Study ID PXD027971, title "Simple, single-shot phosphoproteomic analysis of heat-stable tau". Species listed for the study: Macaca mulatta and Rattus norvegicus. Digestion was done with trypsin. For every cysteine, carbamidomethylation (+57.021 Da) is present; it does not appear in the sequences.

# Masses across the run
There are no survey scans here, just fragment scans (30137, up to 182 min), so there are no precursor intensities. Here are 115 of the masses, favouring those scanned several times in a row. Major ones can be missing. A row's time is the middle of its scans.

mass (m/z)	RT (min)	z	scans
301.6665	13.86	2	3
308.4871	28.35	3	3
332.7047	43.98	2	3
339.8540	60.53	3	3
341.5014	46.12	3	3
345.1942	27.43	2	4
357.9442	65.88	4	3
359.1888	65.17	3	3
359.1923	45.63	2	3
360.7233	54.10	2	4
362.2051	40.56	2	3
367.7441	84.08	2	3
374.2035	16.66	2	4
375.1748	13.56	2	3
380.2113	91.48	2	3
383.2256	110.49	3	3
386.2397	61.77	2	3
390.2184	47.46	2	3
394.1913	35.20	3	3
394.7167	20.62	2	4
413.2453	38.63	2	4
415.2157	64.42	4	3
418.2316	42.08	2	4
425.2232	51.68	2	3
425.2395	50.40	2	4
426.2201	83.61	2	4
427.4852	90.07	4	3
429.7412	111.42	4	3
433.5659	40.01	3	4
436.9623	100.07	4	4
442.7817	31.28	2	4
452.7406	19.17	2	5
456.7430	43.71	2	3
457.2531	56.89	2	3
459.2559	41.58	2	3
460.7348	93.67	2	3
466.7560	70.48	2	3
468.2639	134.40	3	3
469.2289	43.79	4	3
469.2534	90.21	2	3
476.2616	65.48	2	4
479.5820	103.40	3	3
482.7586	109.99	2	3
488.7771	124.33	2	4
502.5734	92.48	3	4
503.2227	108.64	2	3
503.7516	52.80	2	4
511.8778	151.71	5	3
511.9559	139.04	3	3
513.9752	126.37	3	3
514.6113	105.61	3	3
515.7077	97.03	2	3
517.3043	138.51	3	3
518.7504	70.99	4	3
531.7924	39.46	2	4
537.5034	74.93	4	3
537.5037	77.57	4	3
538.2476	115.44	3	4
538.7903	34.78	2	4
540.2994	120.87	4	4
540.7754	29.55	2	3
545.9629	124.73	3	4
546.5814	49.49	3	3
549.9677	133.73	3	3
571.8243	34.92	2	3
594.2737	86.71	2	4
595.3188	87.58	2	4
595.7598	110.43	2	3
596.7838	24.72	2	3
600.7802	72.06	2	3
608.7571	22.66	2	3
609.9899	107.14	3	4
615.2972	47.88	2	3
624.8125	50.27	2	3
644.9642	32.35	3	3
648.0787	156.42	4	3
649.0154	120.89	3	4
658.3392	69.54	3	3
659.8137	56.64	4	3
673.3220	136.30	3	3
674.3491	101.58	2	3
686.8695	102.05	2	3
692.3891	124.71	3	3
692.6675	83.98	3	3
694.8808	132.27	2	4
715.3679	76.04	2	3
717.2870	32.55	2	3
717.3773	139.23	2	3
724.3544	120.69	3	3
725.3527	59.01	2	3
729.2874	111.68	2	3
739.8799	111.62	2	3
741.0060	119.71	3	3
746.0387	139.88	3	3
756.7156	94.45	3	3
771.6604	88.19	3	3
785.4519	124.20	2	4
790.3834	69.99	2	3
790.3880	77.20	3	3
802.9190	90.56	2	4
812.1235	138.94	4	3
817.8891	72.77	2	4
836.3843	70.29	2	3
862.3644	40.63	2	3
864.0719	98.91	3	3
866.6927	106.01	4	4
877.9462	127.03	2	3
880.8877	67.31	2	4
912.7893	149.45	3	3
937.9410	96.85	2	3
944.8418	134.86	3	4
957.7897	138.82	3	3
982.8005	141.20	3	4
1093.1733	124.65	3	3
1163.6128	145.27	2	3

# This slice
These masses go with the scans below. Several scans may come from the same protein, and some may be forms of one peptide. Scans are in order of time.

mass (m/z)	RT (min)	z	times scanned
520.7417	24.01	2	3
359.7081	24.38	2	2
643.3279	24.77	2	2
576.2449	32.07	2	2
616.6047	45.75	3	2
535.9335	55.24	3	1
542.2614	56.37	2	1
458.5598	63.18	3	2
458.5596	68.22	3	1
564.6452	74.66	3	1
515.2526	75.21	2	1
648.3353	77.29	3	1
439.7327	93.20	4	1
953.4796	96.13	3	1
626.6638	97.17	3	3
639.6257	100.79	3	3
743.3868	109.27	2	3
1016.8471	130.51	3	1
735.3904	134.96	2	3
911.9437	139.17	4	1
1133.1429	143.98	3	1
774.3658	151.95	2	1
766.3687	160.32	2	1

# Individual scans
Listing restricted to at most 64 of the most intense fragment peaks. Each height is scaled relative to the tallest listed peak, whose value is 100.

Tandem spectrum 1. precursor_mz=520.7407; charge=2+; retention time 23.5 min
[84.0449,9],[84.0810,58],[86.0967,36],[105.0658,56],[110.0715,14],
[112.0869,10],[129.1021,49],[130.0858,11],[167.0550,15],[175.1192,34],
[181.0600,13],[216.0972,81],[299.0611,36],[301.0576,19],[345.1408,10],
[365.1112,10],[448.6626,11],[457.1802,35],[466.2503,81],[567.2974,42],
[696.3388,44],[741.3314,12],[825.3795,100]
Assigned peaks:
- immonium E-H2O, 84.0449
- immonium H, 110.0715
- immonium R-NH3, 112.0869
- y1, 175.1192
- b2, 216.0972
- b3, 345.1408
- y4, 466.2503
- y5, 567.2974
- y6, 696.3388
- y7, 825.3795
First choice: SQEETPGHR
Confidence in the match: high
Other possibilities: none found
Protein: VGF nerve growth factor inducible (VGF, F6QHR1)

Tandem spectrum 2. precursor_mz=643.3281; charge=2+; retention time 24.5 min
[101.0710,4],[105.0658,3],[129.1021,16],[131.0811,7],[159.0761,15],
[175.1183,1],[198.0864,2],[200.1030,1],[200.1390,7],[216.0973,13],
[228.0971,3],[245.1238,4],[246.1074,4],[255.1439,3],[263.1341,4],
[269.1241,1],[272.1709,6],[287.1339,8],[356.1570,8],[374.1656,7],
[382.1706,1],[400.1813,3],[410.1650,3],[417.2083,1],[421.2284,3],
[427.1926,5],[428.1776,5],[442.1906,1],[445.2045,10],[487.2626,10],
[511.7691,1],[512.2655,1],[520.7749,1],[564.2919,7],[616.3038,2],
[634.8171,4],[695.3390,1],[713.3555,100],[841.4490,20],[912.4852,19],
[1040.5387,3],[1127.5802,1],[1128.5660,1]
Assigned peaks:
- immonium Q, 101.0710
- a2, 131.0811
- b2, 159.0761
- y1, 175.1183
- int. SQ-H2O, 198.0864
- int. QA, 200.1030
- int. AK, 200.1390
- int. SQ, 216.0973
- b3-H2O, 228.0971
- b3, 246.1074
- y2-NH3, 255.1439
- int. ASQ-H2O, 269.1241
- y2, 272.1709
- int. ASQ, 287.1339
- b4-H2O, 356.1570
- b4, 374.1656
- a5, 417.2083
- y7++, 421.2284
- b5-H2O, 427.1926
- b5-NH3, 428.1776
- int. PESQ, 442.1906
- b5, 445.2045
- y4, 487.2626
- y9-H2O++, 511.7691
- y9-NH3++, 512.2655
- y9++, 520.7749
- y10++, 564.2919
- y5, 616.3038
- parent-NH3++, 634.8171
- y6-H2O, 695.3390
- y6, 713.3555
- y7, 841.4490
- y8, 912.4852
- y9, 1040.5387
- y10, 1127.5802
First choice: SASQAKPESQPR
Confidence in the match: high
Other possibilities: none found
Protein: Transcription elongation factor A like 5 (TCEAL5, F6XD25)

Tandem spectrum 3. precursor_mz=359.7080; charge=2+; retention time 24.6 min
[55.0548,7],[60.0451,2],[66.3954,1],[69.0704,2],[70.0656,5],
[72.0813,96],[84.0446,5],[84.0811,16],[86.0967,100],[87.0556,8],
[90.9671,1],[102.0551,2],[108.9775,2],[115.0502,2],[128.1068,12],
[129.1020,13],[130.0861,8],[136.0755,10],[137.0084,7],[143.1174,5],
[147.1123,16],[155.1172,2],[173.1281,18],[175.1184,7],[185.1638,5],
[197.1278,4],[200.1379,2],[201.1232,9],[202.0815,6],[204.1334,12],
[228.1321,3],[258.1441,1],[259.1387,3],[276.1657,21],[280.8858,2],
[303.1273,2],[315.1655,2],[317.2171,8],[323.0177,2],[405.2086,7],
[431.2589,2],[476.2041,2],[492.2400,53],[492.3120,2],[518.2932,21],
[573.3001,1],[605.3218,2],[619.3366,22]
Assigned peaks:
- immonium S, 60.0451
- immonium V, 72.0813
- immonium K-NH3, 84.0811
- immonium L/I, 86.0967
- immonium N, 87.0556
- y1-H2O, 129.1020
- y1-NH3, 130.0861
- y1, 147.1123
- a2, 173.1281
- int. NL-CO, 200.1379
- b2, 201.1232
- int. SN, 202.0815
- y2, 204.1334
- int. NL, 228.1321
- int. TSN, 303.1273
- int. SNL, 315.1655
- y3, 317.2171
- y4, 431.2589
- y5, 518.2932
- y6, 619.3366
First choice: VTSNLGK
Confidence in the match: high
Other possibilities: none found
Protein: Dematin (DMTN, I0FPW9)

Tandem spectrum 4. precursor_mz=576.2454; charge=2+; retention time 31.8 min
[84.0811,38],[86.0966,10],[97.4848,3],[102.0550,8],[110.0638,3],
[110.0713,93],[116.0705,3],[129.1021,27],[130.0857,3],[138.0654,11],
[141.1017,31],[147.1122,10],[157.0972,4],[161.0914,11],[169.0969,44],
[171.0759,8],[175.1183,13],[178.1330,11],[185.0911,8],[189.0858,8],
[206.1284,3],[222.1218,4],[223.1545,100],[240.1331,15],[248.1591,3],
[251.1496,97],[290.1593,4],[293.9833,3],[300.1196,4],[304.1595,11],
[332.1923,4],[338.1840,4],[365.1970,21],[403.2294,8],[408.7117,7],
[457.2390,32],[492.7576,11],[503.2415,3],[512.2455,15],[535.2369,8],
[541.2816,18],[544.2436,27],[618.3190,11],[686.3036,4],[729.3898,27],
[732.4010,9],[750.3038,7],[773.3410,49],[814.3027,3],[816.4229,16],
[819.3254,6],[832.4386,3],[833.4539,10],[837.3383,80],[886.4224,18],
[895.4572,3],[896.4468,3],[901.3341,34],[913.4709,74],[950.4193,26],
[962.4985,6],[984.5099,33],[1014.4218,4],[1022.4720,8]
Assigned peaks:
- immonium L/I, 86.0966
- immonium E, 102.0550
- immonium H, 110.0713
- y1, 175.1183
- a2, 223.1545
- b2, 251.1496
- b3, 338.1840
- parent-CH4SO++, 544.2436
- y6-CH4SO, 750.3038
- y6, 814.3027
- y7-CH4SO, 837.3383
- y7, 901.3341
- y8-CH4SO, 950.4193
- y8, 1014.4218
First choice: HLSSEEM(ox)M(ox)R
Confidence in the match: fairly high
Other possibilities: none found
Protein: Transcription elongation factor A like 5 (TCEAL5, F6XD25)
Apparently also in the isolation window: APAPSPAKEER [z=2] - b2 169.0969, b3 240.1331, y2 304.1595, y6 729.3898, y7 816.4229, y8 913.4709, y9 984.5099

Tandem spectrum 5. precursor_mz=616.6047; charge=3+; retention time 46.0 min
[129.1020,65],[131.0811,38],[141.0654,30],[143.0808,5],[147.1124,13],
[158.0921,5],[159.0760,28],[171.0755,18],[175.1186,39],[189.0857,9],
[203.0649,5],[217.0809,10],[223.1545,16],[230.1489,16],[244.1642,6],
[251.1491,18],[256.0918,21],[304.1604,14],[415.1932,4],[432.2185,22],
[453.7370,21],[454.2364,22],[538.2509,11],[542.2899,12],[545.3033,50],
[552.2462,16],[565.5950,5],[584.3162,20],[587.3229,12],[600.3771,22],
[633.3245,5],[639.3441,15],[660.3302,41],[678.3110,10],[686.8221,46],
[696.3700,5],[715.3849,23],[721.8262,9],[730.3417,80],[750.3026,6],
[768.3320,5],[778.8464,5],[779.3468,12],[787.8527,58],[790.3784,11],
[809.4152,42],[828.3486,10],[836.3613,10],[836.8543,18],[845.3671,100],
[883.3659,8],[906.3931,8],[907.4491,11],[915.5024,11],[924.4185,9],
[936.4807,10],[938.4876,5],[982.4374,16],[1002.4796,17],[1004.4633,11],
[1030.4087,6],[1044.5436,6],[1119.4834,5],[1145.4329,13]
Assigned peaks:
- a2, 131.0811
- b2-H2O, 141.0654
- y1-NH3, 158.0921
- b2, 159.0760
- y1, 175.1186
- int. TD-CO, 189.0857
- int. DS, 203.0649
- int. TD, 217.0809
- b3-H2O, 256.0918
- y2, 304.1604
- y3-NH3, 415.1932
- y3, 432.2185
- y4, 545.3033
- y5, 660.3302
- y11-NH3++, 678.3110
- y11++, 686.8221
- y12-NH3++, 721.8262
- y12++, 730.3417
- y13-H2O++, 778.8464
- y13-NH3++, 779.3468
- y13++, 787.8527
- b15-H2O++, 828.3486
- y14-H2O++, 836.3613
- y14-NH3++, 836.8543
- y14++, 845.3671
- y8, 1004.4633
- y9, 1119.4834
First choice: GTDDSPRDSQEDLQER
Confidence in the match: high
Other possibilities: none found
Protein: Transcription elongation factor A like 5 (TCEAL5, F6XD25)

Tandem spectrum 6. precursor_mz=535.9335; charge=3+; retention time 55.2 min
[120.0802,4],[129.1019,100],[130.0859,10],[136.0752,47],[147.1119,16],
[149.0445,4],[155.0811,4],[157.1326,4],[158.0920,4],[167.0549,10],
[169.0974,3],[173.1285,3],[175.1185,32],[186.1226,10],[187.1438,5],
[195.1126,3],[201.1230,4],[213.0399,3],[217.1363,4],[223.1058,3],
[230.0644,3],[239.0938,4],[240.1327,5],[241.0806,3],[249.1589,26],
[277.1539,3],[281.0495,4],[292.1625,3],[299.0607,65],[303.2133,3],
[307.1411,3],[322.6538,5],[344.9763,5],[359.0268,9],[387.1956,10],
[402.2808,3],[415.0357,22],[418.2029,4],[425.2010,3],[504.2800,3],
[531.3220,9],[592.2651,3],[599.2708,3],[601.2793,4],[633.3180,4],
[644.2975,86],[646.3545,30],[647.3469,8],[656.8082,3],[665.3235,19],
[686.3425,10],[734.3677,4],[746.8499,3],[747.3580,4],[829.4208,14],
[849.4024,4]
Assigned peaks:
- immonium Y, 136.0752
- y1-NH3, 158.0920
- y1, 175.1185
- a2, 249.1589
- b2, 277.1539
- y5++, 322.6538
- y3, 418.2029
- y10-H2O++, 592.2651
- y10++, 601.2793
- y5, 644.2975
- y11-NH3++, 656.8082
- y11++, 665.3235
- y12++, 746.8499
- y12++ 13C, 747.3580
- y7, 829.4208
First choice: LYKENEGKPENER
Confidence in the match: high
Other possibilities: none found
Protein: Transcription elongation factor A like 5 (TCEAL5, F6XD25)

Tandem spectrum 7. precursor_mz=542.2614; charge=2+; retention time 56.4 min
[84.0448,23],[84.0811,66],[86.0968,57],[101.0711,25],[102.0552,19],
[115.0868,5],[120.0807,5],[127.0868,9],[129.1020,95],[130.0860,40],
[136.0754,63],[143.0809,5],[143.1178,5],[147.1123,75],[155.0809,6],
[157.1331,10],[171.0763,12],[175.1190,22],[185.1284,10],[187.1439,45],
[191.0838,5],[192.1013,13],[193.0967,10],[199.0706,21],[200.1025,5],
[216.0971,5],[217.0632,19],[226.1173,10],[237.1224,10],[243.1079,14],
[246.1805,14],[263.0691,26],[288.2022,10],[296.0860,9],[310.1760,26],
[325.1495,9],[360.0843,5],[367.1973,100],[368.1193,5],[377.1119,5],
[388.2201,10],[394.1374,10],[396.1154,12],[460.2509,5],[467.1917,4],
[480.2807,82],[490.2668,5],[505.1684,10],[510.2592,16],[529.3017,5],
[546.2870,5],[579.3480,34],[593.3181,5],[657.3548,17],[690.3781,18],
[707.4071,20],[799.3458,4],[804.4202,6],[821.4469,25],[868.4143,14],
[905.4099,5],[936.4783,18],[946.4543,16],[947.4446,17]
Assigned peaks:
- immonium Q-NH3, 84.0448
- immonium K-NH3, 84.0811
- immonium L/I, 86.0968
- immonium Q, 101.0711
- y1-H2O, 129.1020
- y1-NH3, 130.0860
- immonium Y, 136.0754
- y1, 147.1123
- b2-CH4SO, 199.0706
- int. NQ, 243.1079
- b2, 263.0691
- y2, 310.1760
- b3-NH3, 360.0843
- y3, 367.1973
- b3, 377.1119
- y4, 480.2807
- b4, 505.1684
- parent-CH4SO++, 510.2592
- y5, 579.3480
- y6-NH3, 690.3781
- y6, 707.4071
- y7-NH3, 804.4202
- y7, 821.4469
- y8, 936.4783
First choice: M(ox)DNQVLGYK
Confidence in the match: high
Other possibilities: none found
Protein: Dematin (DMTN, I0FPW9)

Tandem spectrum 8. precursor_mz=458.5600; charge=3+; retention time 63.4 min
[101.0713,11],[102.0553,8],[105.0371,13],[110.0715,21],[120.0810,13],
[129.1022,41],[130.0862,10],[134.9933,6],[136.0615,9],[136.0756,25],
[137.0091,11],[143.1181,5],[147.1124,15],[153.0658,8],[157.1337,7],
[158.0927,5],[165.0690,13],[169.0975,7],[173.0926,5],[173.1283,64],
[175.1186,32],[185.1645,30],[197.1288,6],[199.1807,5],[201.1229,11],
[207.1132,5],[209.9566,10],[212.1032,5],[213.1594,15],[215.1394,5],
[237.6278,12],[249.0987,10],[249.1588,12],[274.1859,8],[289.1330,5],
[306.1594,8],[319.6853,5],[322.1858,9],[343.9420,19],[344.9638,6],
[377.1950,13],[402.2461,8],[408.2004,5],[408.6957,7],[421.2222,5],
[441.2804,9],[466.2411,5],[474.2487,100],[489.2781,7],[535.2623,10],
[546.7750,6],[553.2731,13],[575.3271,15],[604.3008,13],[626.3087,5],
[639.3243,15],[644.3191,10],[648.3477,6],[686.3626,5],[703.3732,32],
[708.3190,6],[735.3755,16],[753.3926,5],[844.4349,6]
Assigned peaks:
- immonium Q, 101.0713
- immonium H, 110.0715
- y1-NH3, 158.0927
- a2, 173.1283
- y1, 175.1186
- b2, 201.1229
- y4++, 237.6278
- y2-NH3, 289.1330
- y2, 306.1594
- y3, 377.1950
- b4, 466.2411
- y4, 474.2487
- b5-H2O, 535.2623
- b5, 553.2731
- y6-CH4SO, 644.3191
- b6-H2O, 648.3477
- y6, 708.3190
- b7-H2O, 735.3755
- b7, 753.3926
- y8-CH4SO, 844.4349
First choice: SIQHSISM(ox)PAMR
Confidence in the match: high
Other possibilities: none found
Protein: Tumor protein D52 (TPD52, A0A5F7ZU92)

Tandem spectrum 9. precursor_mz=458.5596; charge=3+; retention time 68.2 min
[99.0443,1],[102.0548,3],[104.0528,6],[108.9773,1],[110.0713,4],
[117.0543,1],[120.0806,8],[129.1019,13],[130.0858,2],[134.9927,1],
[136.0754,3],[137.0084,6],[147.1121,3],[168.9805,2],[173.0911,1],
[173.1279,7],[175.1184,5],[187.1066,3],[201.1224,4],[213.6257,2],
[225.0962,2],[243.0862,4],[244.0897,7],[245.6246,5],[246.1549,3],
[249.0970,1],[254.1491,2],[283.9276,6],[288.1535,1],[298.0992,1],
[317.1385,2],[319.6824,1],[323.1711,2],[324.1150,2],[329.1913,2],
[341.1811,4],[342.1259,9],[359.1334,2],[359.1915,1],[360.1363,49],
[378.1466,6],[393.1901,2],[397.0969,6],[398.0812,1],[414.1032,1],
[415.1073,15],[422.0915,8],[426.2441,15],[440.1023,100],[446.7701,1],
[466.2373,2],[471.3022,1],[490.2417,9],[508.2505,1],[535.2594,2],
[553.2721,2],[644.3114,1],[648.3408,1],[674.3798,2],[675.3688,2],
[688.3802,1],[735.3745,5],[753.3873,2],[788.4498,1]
The same precursor as scan 8, but 5 min later. A modification may sit on another residue here, which would move the fragments between the two sites. Recurring here: that scan's b2, b4, b5, b7 and y1.
Assigned peaks:
- immonium M, 104.0528
- immonium H, 110.0713
- a2, 173.1279
- y1, 175.1184
- b2, 201.1224
- y4-CH4SO++, 213.6257
- y4++, 245.6246
- y3-CH4SO, 329.1913
- y3, 393.1901
- y4-CH4SO, 426.2441
- b4, 466.2373
- y4, 490.2417
- b5-H2O, 535.2594
- b5, 553.2721
- y6-CH4SO, 644.3114
- b6-H2O, 648.3408
- b7-H2O, 735.3745
- b7, 753.3873
First choice: SIQHSISMPAM(ox)R
Confidence in the match: high
Other possibilities: none found
Protein: Tumor protein D52 (TPD52, A0A5F7ZU92)

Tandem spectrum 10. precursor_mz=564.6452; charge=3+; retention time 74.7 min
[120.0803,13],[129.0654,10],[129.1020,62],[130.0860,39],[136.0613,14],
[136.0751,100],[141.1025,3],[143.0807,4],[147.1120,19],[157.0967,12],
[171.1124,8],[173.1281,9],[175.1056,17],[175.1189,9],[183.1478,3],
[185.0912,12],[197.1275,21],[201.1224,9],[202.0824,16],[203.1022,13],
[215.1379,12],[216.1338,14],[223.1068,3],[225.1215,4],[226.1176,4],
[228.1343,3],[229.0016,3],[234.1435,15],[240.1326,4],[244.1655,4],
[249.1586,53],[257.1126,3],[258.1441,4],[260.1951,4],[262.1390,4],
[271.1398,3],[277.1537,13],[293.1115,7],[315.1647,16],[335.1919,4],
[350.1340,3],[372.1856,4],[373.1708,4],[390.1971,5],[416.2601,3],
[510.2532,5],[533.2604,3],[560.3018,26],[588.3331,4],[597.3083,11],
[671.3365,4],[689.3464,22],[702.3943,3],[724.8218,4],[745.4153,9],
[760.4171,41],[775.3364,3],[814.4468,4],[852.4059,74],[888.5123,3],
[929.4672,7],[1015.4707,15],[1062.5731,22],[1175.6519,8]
Assigned peaks:
- y1-H2O, 129.1020
- y1-NH3, 130.0860
- y1, 147.1120
- a2, 175.1056
- b2-H2O, 185.0912
- b2, 203.1022
- y2-H2O, 216.1338
- y2, 234.1435
- a3, 262.1390
- int. SNL, 315.1647
- y3, 335.1919
- y11++, 588.3331
- y14++, 745.4153
- y7, 760.4171
- y8, 888.5123
- y10, 1062.5731
- y11, 1175.6519
First choice: TTSNLLSSKPSLQTSK
Confidence in the match: high
Other possibilities: none found
Protein: Serine/threonine-protein kinase LMTK2 (LMTK2, H9Z6F5)

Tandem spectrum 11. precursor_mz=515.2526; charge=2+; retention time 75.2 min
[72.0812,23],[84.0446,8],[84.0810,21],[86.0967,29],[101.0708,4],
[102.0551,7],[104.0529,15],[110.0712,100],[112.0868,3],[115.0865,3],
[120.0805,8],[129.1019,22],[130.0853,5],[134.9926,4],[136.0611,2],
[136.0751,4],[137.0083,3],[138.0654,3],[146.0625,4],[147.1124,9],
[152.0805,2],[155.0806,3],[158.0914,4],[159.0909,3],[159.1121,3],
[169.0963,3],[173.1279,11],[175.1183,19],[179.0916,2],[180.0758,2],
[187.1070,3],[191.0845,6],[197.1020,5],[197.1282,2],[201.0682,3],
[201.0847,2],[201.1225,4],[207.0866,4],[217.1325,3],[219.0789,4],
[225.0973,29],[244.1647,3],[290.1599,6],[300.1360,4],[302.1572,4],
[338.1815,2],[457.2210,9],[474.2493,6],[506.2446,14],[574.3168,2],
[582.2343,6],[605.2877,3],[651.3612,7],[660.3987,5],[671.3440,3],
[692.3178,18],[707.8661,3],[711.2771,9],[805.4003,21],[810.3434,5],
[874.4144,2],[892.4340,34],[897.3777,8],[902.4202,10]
Assigned peaks:
- immonium L/I, 86.0967
- immonium M, 104.0529
- immonium H, 110.0712
- immonium R-NH3, 112.0868
- y1-NH3, 158.0914
- int. PA, 169.0963
- int. SI-CO, 173.1279
- y1, 175.1183
- int. SM-CO, 191.0845
- a2, 197.1020
- int. SM-H2O, 201.0682
- int. SI, 201.1225
- b2-H2O, 207.0866
- int. SM, 219.0789
- b2, 225.0973
- int. MPA, 300.1360
- b3, 338.1815
- y4-NH3, 457.2210
- y4, 474.2493
- parent-H2O++, 506.2446
- y5, 605.2877
- y6, 692.3178
- y7, 805.4003
- y8, 892.4340
First choice: HSISMPAMR
Confidence in the match: high
Other possibilities: none found
Protein: Tumor protein D52 (TPD52, A0A5F7ZU92)

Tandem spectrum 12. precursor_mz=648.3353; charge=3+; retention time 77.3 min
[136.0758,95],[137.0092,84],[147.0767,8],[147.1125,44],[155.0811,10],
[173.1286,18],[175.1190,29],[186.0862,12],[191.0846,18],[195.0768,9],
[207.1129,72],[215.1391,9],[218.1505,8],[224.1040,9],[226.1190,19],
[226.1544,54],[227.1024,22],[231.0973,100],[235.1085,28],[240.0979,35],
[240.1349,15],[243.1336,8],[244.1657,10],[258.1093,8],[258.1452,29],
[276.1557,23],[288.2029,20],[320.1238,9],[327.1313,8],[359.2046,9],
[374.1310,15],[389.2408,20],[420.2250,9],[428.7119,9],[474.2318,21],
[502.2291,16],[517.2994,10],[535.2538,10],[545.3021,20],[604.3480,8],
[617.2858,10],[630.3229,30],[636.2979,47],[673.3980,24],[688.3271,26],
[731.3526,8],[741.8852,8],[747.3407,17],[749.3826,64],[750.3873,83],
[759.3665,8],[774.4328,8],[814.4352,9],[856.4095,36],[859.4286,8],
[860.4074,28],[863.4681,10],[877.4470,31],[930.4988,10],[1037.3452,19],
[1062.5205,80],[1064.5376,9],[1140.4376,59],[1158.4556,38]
Assigned peaks:
- y1, 175.1190
- a2, 191.0846
- y2, 288.2029
- y4, 545.3021
- y5, 673.3980
- y12++, 750.3873
- y13++, 814.4352
- y7, 930.4988
First choice: MSPKPELTEEQKQEIR
Confidence in the match: fairly high
Other possibilities: none found
Protein: Centrin-2 (CETN2, F7HT47)

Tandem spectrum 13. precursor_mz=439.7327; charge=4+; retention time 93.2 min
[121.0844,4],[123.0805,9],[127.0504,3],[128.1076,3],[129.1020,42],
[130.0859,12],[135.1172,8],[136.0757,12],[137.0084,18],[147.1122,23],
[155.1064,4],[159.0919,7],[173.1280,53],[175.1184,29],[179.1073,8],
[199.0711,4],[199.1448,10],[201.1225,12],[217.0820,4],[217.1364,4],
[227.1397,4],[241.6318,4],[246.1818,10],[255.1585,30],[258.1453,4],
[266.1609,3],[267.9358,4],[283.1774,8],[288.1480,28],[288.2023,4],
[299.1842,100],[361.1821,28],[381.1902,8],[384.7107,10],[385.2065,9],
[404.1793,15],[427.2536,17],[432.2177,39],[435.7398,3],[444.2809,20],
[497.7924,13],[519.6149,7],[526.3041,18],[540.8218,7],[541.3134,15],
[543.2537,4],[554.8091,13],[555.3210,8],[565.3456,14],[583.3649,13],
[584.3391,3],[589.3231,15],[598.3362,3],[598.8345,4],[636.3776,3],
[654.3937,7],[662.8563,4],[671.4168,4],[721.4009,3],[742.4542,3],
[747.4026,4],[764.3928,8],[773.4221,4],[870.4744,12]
Assigned peaks:
- y1, 175.1184
- y3, 361.1821
- b7++, 384.7107
- y4, 432.2177
- b9++, 497.7924
- b10++, 526.3041
- y5-H2O, 543.2537
- b11++, 554.8091
- b12-H2O++, 589.3231
- b12++, 598.3362
- b12++ 13C, 598.8345
- b13++, 662.8563
First choice: ARRPESALLGGSEAGER
Confidence in the match: high
Other possibilities: none found
Protein: VGF nerve growth factor inducible (VGF, F6QHR1)

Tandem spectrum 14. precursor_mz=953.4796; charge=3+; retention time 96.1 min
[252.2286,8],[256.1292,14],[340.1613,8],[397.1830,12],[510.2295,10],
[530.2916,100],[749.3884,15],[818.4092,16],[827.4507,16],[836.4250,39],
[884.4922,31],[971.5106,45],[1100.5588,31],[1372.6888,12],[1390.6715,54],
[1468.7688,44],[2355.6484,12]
Assigned peaks:
- int. SAP, 256.1292
- b3, 340.1613
- int. PGGGQ, 397.1830
- y5, 530.2916
- b8, 749.3884
- b9-H2O, 818.4092
- y8, 827.4507
- b9, 836.4250
- y9, 884.4922
- y10, 971.5106
- y11, 1100.5588
- b16, 1390.6715
- y15, 1468.7688
First choice: TTHPAGALSPGGGQSAPASLESGPSLPGTQK
Confidence in the match: fairly high
Other possibilities: none found
Protein: Coiled-coil domain containing 9 (CCDC9, A0A5F7ZUE4)

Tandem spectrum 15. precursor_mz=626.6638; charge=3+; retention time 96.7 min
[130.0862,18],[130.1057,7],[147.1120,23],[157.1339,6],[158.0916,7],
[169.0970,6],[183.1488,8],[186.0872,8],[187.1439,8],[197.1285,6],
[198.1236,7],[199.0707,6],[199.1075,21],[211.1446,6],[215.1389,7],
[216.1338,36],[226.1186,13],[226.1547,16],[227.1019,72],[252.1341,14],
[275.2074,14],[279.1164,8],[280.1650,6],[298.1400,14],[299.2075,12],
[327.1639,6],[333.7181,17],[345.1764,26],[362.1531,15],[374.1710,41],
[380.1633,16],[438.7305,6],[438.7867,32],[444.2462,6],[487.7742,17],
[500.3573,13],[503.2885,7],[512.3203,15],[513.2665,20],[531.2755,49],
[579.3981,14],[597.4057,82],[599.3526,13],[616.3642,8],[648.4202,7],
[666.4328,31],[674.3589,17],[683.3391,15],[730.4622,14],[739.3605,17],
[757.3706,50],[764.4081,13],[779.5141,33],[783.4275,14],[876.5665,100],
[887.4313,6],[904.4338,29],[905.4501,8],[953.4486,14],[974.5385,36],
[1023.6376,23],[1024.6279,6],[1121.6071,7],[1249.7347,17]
Assigned peaks: nothing assigned
First choice: unknown

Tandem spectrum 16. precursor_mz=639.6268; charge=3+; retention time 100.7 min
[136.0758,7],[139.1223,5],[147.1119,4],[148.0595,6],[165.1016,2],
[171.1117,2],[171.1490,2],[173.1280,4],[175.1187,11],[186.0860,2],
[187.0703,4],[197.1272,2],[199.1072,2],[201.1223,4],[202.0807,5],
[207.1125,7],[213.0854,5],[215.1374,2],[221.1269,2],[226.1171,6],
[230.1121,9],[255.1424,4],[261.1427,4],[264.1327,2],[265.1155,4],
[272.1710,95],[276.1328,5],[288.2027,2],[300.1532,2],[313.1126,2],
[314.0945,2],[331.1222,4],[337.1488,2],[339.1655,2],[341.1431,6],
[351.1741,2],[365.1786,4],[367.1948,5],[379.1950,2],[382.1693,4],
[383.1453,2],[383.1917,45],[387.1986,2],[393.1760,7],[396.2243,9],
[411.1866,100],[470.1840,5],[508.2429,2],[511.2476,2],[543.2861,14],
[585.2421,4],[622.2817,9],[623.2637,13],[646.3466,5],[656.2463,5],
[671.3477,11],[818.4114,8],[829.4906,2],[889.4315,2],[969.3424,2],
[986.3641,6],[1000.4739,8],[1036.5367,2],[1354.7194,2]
Assigned peaks:
- y1, 175.1187
- b2, 202.0807
- y2-NH3, 255.1424
- y2, 272.1710
- int. GEL, 300.1532
- b3-H2O, 313.1126
- b3-NH3, 314.0945
- b3, 331.1222
- int. PQD, 341.1431
- y3, 387.1986
- int. EPQD, 470.1840
- y5, 543.2861
- int. PQDEGE, 656.2463
- y6, 671.3477
- y7, 818.4114
- b9-NH3, 969.3424
- b9, 986.3641
First choice: NSEPQDEGELFQGVDPR
Confidence in the match: high
Other possibilities: none found
Protein: VGF nerve growth factor inducible (VGF, F6QHR1)

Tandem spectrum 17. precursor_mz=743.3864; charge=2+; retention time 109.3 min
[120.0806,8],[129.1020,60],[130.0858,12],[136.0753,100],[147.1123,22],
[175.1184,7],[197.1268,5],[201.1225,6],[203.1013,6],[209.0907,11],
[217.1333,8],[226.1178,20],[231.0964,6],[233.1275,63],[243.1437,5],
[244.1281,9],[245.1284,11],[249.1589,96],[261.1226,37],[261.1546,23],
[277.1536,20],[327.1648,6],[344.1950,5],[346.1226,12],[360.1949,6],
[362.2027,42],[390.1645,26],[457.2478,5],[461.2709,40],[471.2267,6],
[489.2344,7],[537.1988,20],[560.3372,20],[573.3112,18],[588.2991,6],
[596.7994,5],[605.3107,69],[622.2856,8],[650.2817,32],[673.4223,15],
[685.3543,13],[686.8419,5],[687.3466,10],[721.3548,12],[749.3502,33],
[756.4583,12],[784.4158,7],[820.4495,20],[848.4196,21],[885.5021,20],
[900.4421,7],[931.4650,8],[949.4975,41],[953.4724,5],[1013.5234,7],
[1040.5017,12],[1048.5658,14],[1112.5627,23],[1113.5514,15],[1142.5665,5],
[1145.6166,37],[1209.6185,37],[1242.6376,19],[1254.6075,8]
Assigned peaks:
- y1-H2O, 129.1020
- y1-NH3, 130.0858
- immonium Y, 136.0753
- y1, 147.1123
- int. VT, 201.1225
- int. YP-CO, 233.1275
- y2-H2O, 243.1437
- y2-NH3, 244.1281
- a2, 249.1589
- int. YP, 261.1226
- y2, 261.1546
- b2, 277.1536
- y3-H2O, 344.1950
- int. M(ox)LV, 360.1949
- y3, 362.2027
- int. PYE, 390.1645
- y4, 461.2709
- int. EM(ox)LV, 489.2344
- int. PYEM(ox), 537.1988
- y5, 560.3372
- y10-CH4SO++, 573.3112
- y10-NH3++, 596.7994
- y10++, 605.3107
- int. PYEM(ox)L, 650.2817
- y6, 673.4223
- y11++, 686.8419
- b6-CH4SO, 749.3502
- y7-CH4SO, 756.4583
- y7, 820.4495
- y8-CH4SO, 885.5021
- y8, 949.4975
- y9-CH4SO, 1048.5658
- y9, 1112.5627
- y10-CH4SO, 1145.6166
- y10, 1209.6185
First choice: IYPYEM(ox)LVVTNK
Confidence in the match: high
Other possibilities: none found
Protein: Dematin (DMTN, I0FPW9)

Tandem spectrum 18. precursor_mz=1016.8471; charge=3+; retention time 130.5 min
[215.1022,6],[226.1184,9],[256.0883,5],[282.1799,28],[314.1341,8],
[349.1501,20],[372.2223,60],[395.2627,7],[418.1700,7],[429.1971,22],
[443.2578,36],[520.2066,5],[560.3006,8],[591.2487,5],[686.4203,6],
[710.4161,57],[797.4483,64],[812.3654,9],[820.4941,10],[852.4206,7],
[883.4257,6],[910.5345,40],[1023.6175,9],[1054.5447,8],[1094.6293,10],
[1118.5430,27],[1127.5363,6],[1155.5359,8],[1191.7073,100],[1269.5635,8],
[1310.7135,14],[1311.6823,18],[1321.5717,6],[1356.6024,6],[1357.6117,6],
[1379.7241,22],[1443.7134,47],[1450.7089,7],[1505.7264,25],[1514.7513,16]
Assigned peaks:
- int. PQ, 226.1184
- int. PAL, 282.1799
- int. PTD, 314.1341
- b3, 349.1501
- y3, 372.2223
- int. PALL, 395.2627
- b4-H2O, 418.1700
- y4, 443.2578
- y7, 710.4161
- y8, 797.4483
- y9, 910.5345
- y10, 1023.6175
- a10, 1127.5363
- b10, 1155.5359
- y12, 1191.7073
- b11, 1269.5635
- b12, 1356.6024
- b12 13C, 1357.6117
First choice: NSFSFSDEKLNSPTDSTPALLSPAVAPQK
Confidence in the match: fairly high
Other possibilities: none found
Protein: Regulator of cell cycle (RGCC, F6PM60)

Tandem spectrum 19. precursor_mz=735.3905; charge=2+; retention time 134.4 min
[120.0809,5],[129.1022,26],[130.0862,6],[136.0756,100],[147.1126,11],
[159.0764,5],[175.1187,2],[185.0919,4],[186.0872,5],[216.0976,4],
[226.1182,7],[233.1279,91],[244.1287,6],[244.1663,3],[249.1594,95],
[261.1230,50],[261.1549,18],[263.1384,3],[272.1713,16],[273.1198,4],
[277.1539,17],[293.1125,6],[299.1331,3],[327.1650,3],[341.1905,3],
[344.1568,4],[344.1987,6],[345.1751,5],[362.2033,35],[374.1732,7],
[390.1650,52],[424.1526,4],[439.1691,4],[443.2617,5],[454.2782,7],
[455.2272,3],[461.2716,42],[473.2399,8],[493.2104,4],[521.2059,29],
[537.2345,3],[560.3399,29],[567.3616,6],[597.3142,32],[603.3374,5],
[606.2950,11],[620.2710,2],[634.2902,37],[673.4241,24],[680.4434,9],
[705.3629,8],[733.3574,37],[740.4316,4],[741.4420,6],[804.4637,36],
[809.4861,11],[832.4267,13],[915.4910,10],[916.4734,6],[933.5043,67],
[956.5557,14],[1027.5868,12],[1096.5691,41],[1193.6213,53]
Compared with scan 17, the neutral mass is about 15.99 Da lighter. Shared peaks include scan 17's b2, y1, y2, y3, y4, y5 and y6. Moved by the same mass, divided by the ion's charge: that scan's y7 to 804.4637, y8 to 933.5043, y9 to 1096.5691, y10 to 1193.6213, y10++ to 597.3142.
Assigned peaks:
- y1-H2O, 129.1022
- y1-NH3, 130.0862
- immonium Y, 136.0756
- y1, 147.1126
- int. TN, 216.0976
- int. YP-CO, 233.1279
- y2-NH3, 244.1287
- a2, 249.1594
- int. YP, 261.1230
- y2, 261.1549
- b2, 277.1539
- int. YE, 293.1125
- int. MLV, 344.1987
- y3-NH3, 345.1751
- y3, 362.2033
- int. EML, 374.1732
- int. PYE, 390.1650
- int. YEM, 424.1526
- y4-H2O, 443.2617
- y4, 461.2716
- int. EMLV, 473.2399
- int. PYEM, 521.2059
- int. YEML, 537.2345
- y5, 560.3399
- y10++, 597.3142
- int. PYEML, 634.2902
- y6, 673.4241
- int. PYEMLV, 733.3574
- y7, 804.4637
- y8-H2O, 915.4910
- y8-NH3, 916.4734
- y8, 933.5043
- y9, 1096.5691
- y10, 1193.6213
First choice: IYPYEMLVVTNK
Confidence in the match: high
Other possibilities: none found
Protein: Dematin (DMTN, I0FPW9)

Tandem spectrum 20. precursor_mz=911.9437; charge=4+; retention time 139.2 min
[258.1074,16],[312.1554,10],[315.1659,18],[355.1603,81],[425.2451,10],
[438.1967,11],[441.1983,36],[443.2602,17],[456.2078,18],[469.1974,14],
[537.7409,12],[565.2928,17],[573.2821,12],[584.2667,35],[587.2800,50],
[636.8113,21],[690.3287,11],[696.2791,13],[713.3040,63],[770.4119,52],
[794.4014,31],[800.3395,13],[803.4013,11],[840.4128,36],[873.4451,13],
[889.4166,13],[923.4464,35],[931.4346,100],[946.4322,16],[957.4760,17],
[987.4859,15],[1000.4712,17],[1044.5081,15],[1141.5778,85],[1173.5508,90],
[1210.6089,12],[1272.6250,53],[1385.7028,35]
Assigned peaks:
- int. EQ, 258.1074
- b4, 315.1659
- int. PEQ, 355.1603
- b5-H2O, 425.2451
- b5, 443.2602
- int. PEQT, 456.2078
- int. PLPEQ, 565.2928
- int. PEQTQ, 584.2667
- b13++, 587.2800
- b14++, 636.8113
- int. PEQTQE, 713.3040
- b10, 840.4128
- y8, 931.4346
- b21++, 957.4760
- b11, 987.4859
- b12, 1044.5081
- y10, 1141.5778
- b13, 1173.5508
- b14, 1272.6250
- b15, 1385.7028
First choice: VGGTKPAGGDFGEVLNSAANASATTTEPLPEQTQESL
Confidence in the match: fairly high
Other possibilities: none found
Protein: Tumor protein D52 (TPD52, A0A5F7ZU92)

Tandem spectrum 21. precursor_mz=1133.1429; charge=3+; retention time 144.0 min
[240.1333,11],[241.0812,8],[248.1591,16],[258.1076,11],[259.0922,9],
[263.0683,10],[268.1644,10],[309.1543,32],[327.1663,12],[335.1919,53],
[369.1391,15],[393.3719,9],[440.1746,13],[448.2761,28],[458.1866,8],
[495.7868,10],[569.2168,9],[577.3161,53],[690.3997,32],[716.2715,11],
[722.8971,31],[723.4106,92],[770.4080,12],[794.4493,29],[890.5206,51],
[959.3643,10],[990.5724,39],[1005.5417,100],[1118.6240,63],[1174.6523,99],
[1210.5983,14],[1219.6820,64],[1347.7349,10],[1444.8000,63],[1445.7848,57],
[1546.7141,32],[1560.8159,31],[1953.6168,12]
Assigned peaks:
- int. EE-H2O, 241.0812
- y2, 248.1591
- int. AEG, 258.1076
- int. EE, 259.0922
- int. M(ox)D, 263.0683
- int. PQT-H2O, 309.1543
- int. PQT, 327.1663
- y3, 335.1919
- b4-H2O, 369.1391
- b5-H2O, 440.1746
- y4, 448.2761
- b5, 458.1866
- b6-H2O, 569.2168
- y5, 577.3161
- y6, 690.3997
- b7, 716.2715
- y13++, 722.8971
- y8, 890.5206
- b10, 959.3643
- y9, 1005.5417
- y10, 1118.6240
- y11, 1219.6820
- y12, 1347.7349
- y13, 1444.8000
- b18, 1953.6168
First choice: EAEGAEEGGEEDDDEEM(ox)DPQTIDSLIELSTK
Confidence in the match: fairly high
Other possibilities: none found
Protein: VGF nerve growth factor inducible (VGF, F6QHR1)

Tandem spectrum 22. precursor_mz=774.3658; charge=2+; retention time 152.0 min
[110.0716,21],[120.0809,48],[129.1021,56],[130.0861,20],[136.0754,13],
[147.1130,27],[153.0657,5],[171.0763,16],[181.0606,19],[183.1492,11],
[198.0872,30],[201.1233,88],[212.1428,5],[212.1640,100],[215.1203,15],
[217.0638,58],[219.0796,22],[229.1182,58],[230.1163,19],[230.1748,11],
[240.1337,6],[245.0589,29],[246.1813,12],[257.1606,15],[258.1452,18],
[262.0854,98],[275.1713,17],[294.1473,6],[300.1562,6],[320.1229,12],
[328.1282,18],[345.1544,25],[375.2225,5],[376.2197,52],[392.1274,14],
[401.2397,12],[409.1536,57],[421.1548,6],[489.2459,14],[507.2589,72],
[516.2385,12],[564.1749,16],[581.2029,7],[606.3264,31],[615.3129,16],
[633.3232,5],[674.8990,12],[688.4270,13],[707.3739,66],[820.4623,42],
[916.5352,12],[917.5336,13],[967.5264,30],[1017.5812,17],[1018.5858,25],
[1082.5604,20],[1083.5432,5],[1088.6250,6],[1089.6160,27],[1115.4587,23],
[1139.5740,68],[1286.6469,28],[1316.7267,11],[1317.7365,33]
Assigned peaks:
- immonium F, 120.0809
- y1-H2O, 129.1021
- y1-NH3, 130.0861
- y1, 147.1130
- b2-CH4SO, 198.0872
- int. TV, 201.1233
- b2-NH3, 245.0589
- y2-H2O, 257.1606
- y2-NH3, 258.1452
- b2, 262.0854
- y2, 275.1713
- int. FGD, 320.1229
- b3-CH4SO, 345.1544
- y3, 376.2197
- b3-NH3, 392.1274
- b3, 409.1536
- y4-H2O, 489.2459
- y4, 507.2589
- b5-NH3, 564.1749
- b5, 581.2029
- y5, 606.3264
- y6, 707.3739
- y7, 820.4623
- y8, 967.5264
- y9, 1082.5604
- y10, 1139.5740
- y11, 1286.6469
First choice: M(ox)NFGDFLTVMTQK
Confidence in the match: high
Other possibilities: none found
Protein: Centrin-2 (CETN2, F7HT47)

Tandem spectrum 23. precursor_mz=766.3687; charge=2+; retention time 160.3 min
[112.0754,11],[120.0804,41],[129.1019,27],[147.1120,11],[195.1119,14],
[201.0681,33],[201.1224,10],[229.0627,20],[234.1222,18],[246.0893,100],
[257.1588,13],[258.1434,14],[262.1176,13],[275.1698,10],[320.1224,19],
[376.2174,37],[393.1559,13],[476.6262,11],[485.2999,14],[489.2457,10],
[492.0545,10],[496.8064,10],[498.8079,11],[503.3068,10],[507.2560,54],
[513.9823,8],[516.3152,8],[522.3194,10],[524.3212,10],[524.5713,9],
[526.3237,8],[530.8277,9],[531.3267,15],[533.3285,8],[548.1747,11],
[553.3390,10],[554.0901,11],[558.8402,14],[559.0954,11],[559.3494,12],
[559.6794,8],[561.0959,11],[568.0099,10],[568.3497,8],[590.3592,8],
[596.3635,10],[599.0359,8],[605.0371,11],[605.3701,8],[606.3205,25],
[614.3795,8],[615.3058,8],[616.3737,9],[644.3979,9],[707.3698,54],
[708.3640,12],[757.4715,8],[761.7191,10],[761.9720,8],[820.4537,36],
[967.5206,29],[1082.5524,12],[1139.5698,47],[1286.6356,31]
Relative to scan 22, this peptide measures about 15.99 Da lighter. Recurring here: scan 22's y4, y5, y6, y7, y8, y9, y10 and y11. Moved by the same mass: that scan's b2 to 246.0893, b3 to 393.1559.
Assigned peaks:
- immonium F, 120.0804
- y1-H2O, 129.1019
- y1, 147.1120
- int. TV, 201.1224
- b2-NH3, 229.0627
- int. NF-CO, 234.1222
- b2, 246.0893
- y2-H2O, 257.1588
- y2-NH3, 258.1434
- int. NF, 262.1176
- y2, 275.1698
- int. FGD, 320.1224
- y3, 376.2174
- b3, 393.1559
- y4-H2O, 489.2457
- y4, 507.2560
- b5-NH3, 548.1747
- y5, 606.3205
- y6, 707.3698
- y7, 820.4537
- y8, 967.5206
- y9, 1082.5524
- y10, 1139.5698
- y11, 1286.6356
First choice: MNFGDFLTVMTQK
Confidence in the match: high
Other possibilities: none found
Protein: Centrin-2 (CETN2, F7HT47)

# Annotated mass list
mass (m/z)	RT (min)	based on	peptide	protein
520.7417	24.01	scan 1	SQEETPGHR	VGF
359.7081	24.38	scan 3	VTSNLGK	DMTN
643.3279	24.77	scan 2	SASQAKPESQPR	TCEAL5
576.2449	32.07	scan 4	HLSSEEM(ox)M(ox)R	TCEAL5
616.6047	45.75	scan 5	GTDDSPRDSQEDLQER	TCEAL5
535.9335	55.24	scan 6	LYKENEGKPENER	TCEAL5
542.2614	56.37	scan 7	M(ox)DNQVLGYK	DMTN
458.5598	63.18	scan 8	SIQHSISM(ox)PAMR	TPD52
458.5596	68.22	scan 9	SIQHSISMPAM(ox)R	TPD52
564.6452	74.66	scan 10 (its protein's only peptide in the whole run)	TTSNLLSSKPSLQTSK	LMTK2 (rests on one peptide)
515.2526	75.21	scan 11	HSISMPAMR	TPD52
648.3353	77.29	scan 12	MSPKPELTEEQKQEIR	CETN2
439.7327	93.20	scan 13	ARRPESALLGGSEAGER	VGF
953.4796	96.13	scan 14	TTHPAGALSPGGGQSAPASLESGPSLPGTQK	CCDC9
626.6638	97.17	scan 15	unassigned	-
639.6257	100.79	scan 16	NSEPQDEGELFQGVDPR	VGF
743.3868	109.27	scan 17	IYPYEM(ox)LVVTNK	DMTN
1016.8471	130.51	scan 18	NSFSFSDEKLNSPTDSTPALLSPAVAPQK	RGCC
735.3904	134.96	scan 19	IYPYEMLVVTNK	DMTN
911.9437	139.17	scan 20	VGGTKPAGGDFGEVLNSAANASATTTEPLPEQTQESL	TPD52
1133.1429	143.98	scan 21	EAEGAEEGGEEDDDEEM(ox)DPQTIDSLIELSTK	VGF
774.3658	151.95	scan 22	M(ox)NFGDFLTVMTQK	CETN2
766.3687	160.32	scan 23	MNFGDFLTVMTQK	CETN2

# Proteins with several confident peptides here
- Scans 1, 13, 16 and 21: 4 peptides of VGF nerve growth factor inducible (VGF, F6QHR1). These scans cover residues 64-80, 279-295, 420-428 and 431-461 of its 615 residues.
- Scans 2, 4, 5 and 6: 4 peptides of Transcription elongation factor A like 5 (TCEAL5, F6XD25). These scans cover residues 4-16, 90-101 and 123-147 of its 206 residues.
- Scans 3, 7, 17 and 19: 3 peptides of Dematin (DMTN, I0FPW9). These scans cover residues 34-42, 244-250 and 342-353 of its 405 residues.
- Scans 8, 9, 11 and 20: 3 peptides of Tumor protein D52 (TPD52, A0A5F7ZU92). These scans cover residues 294-305 and 324-360 of its 360 residues.
- Scans 12, 22 and 23: 2 peptides of Centrin-2 (CETN2, F7HT47). These scans cover residues 19-34 and 84-96 of its 172 residues.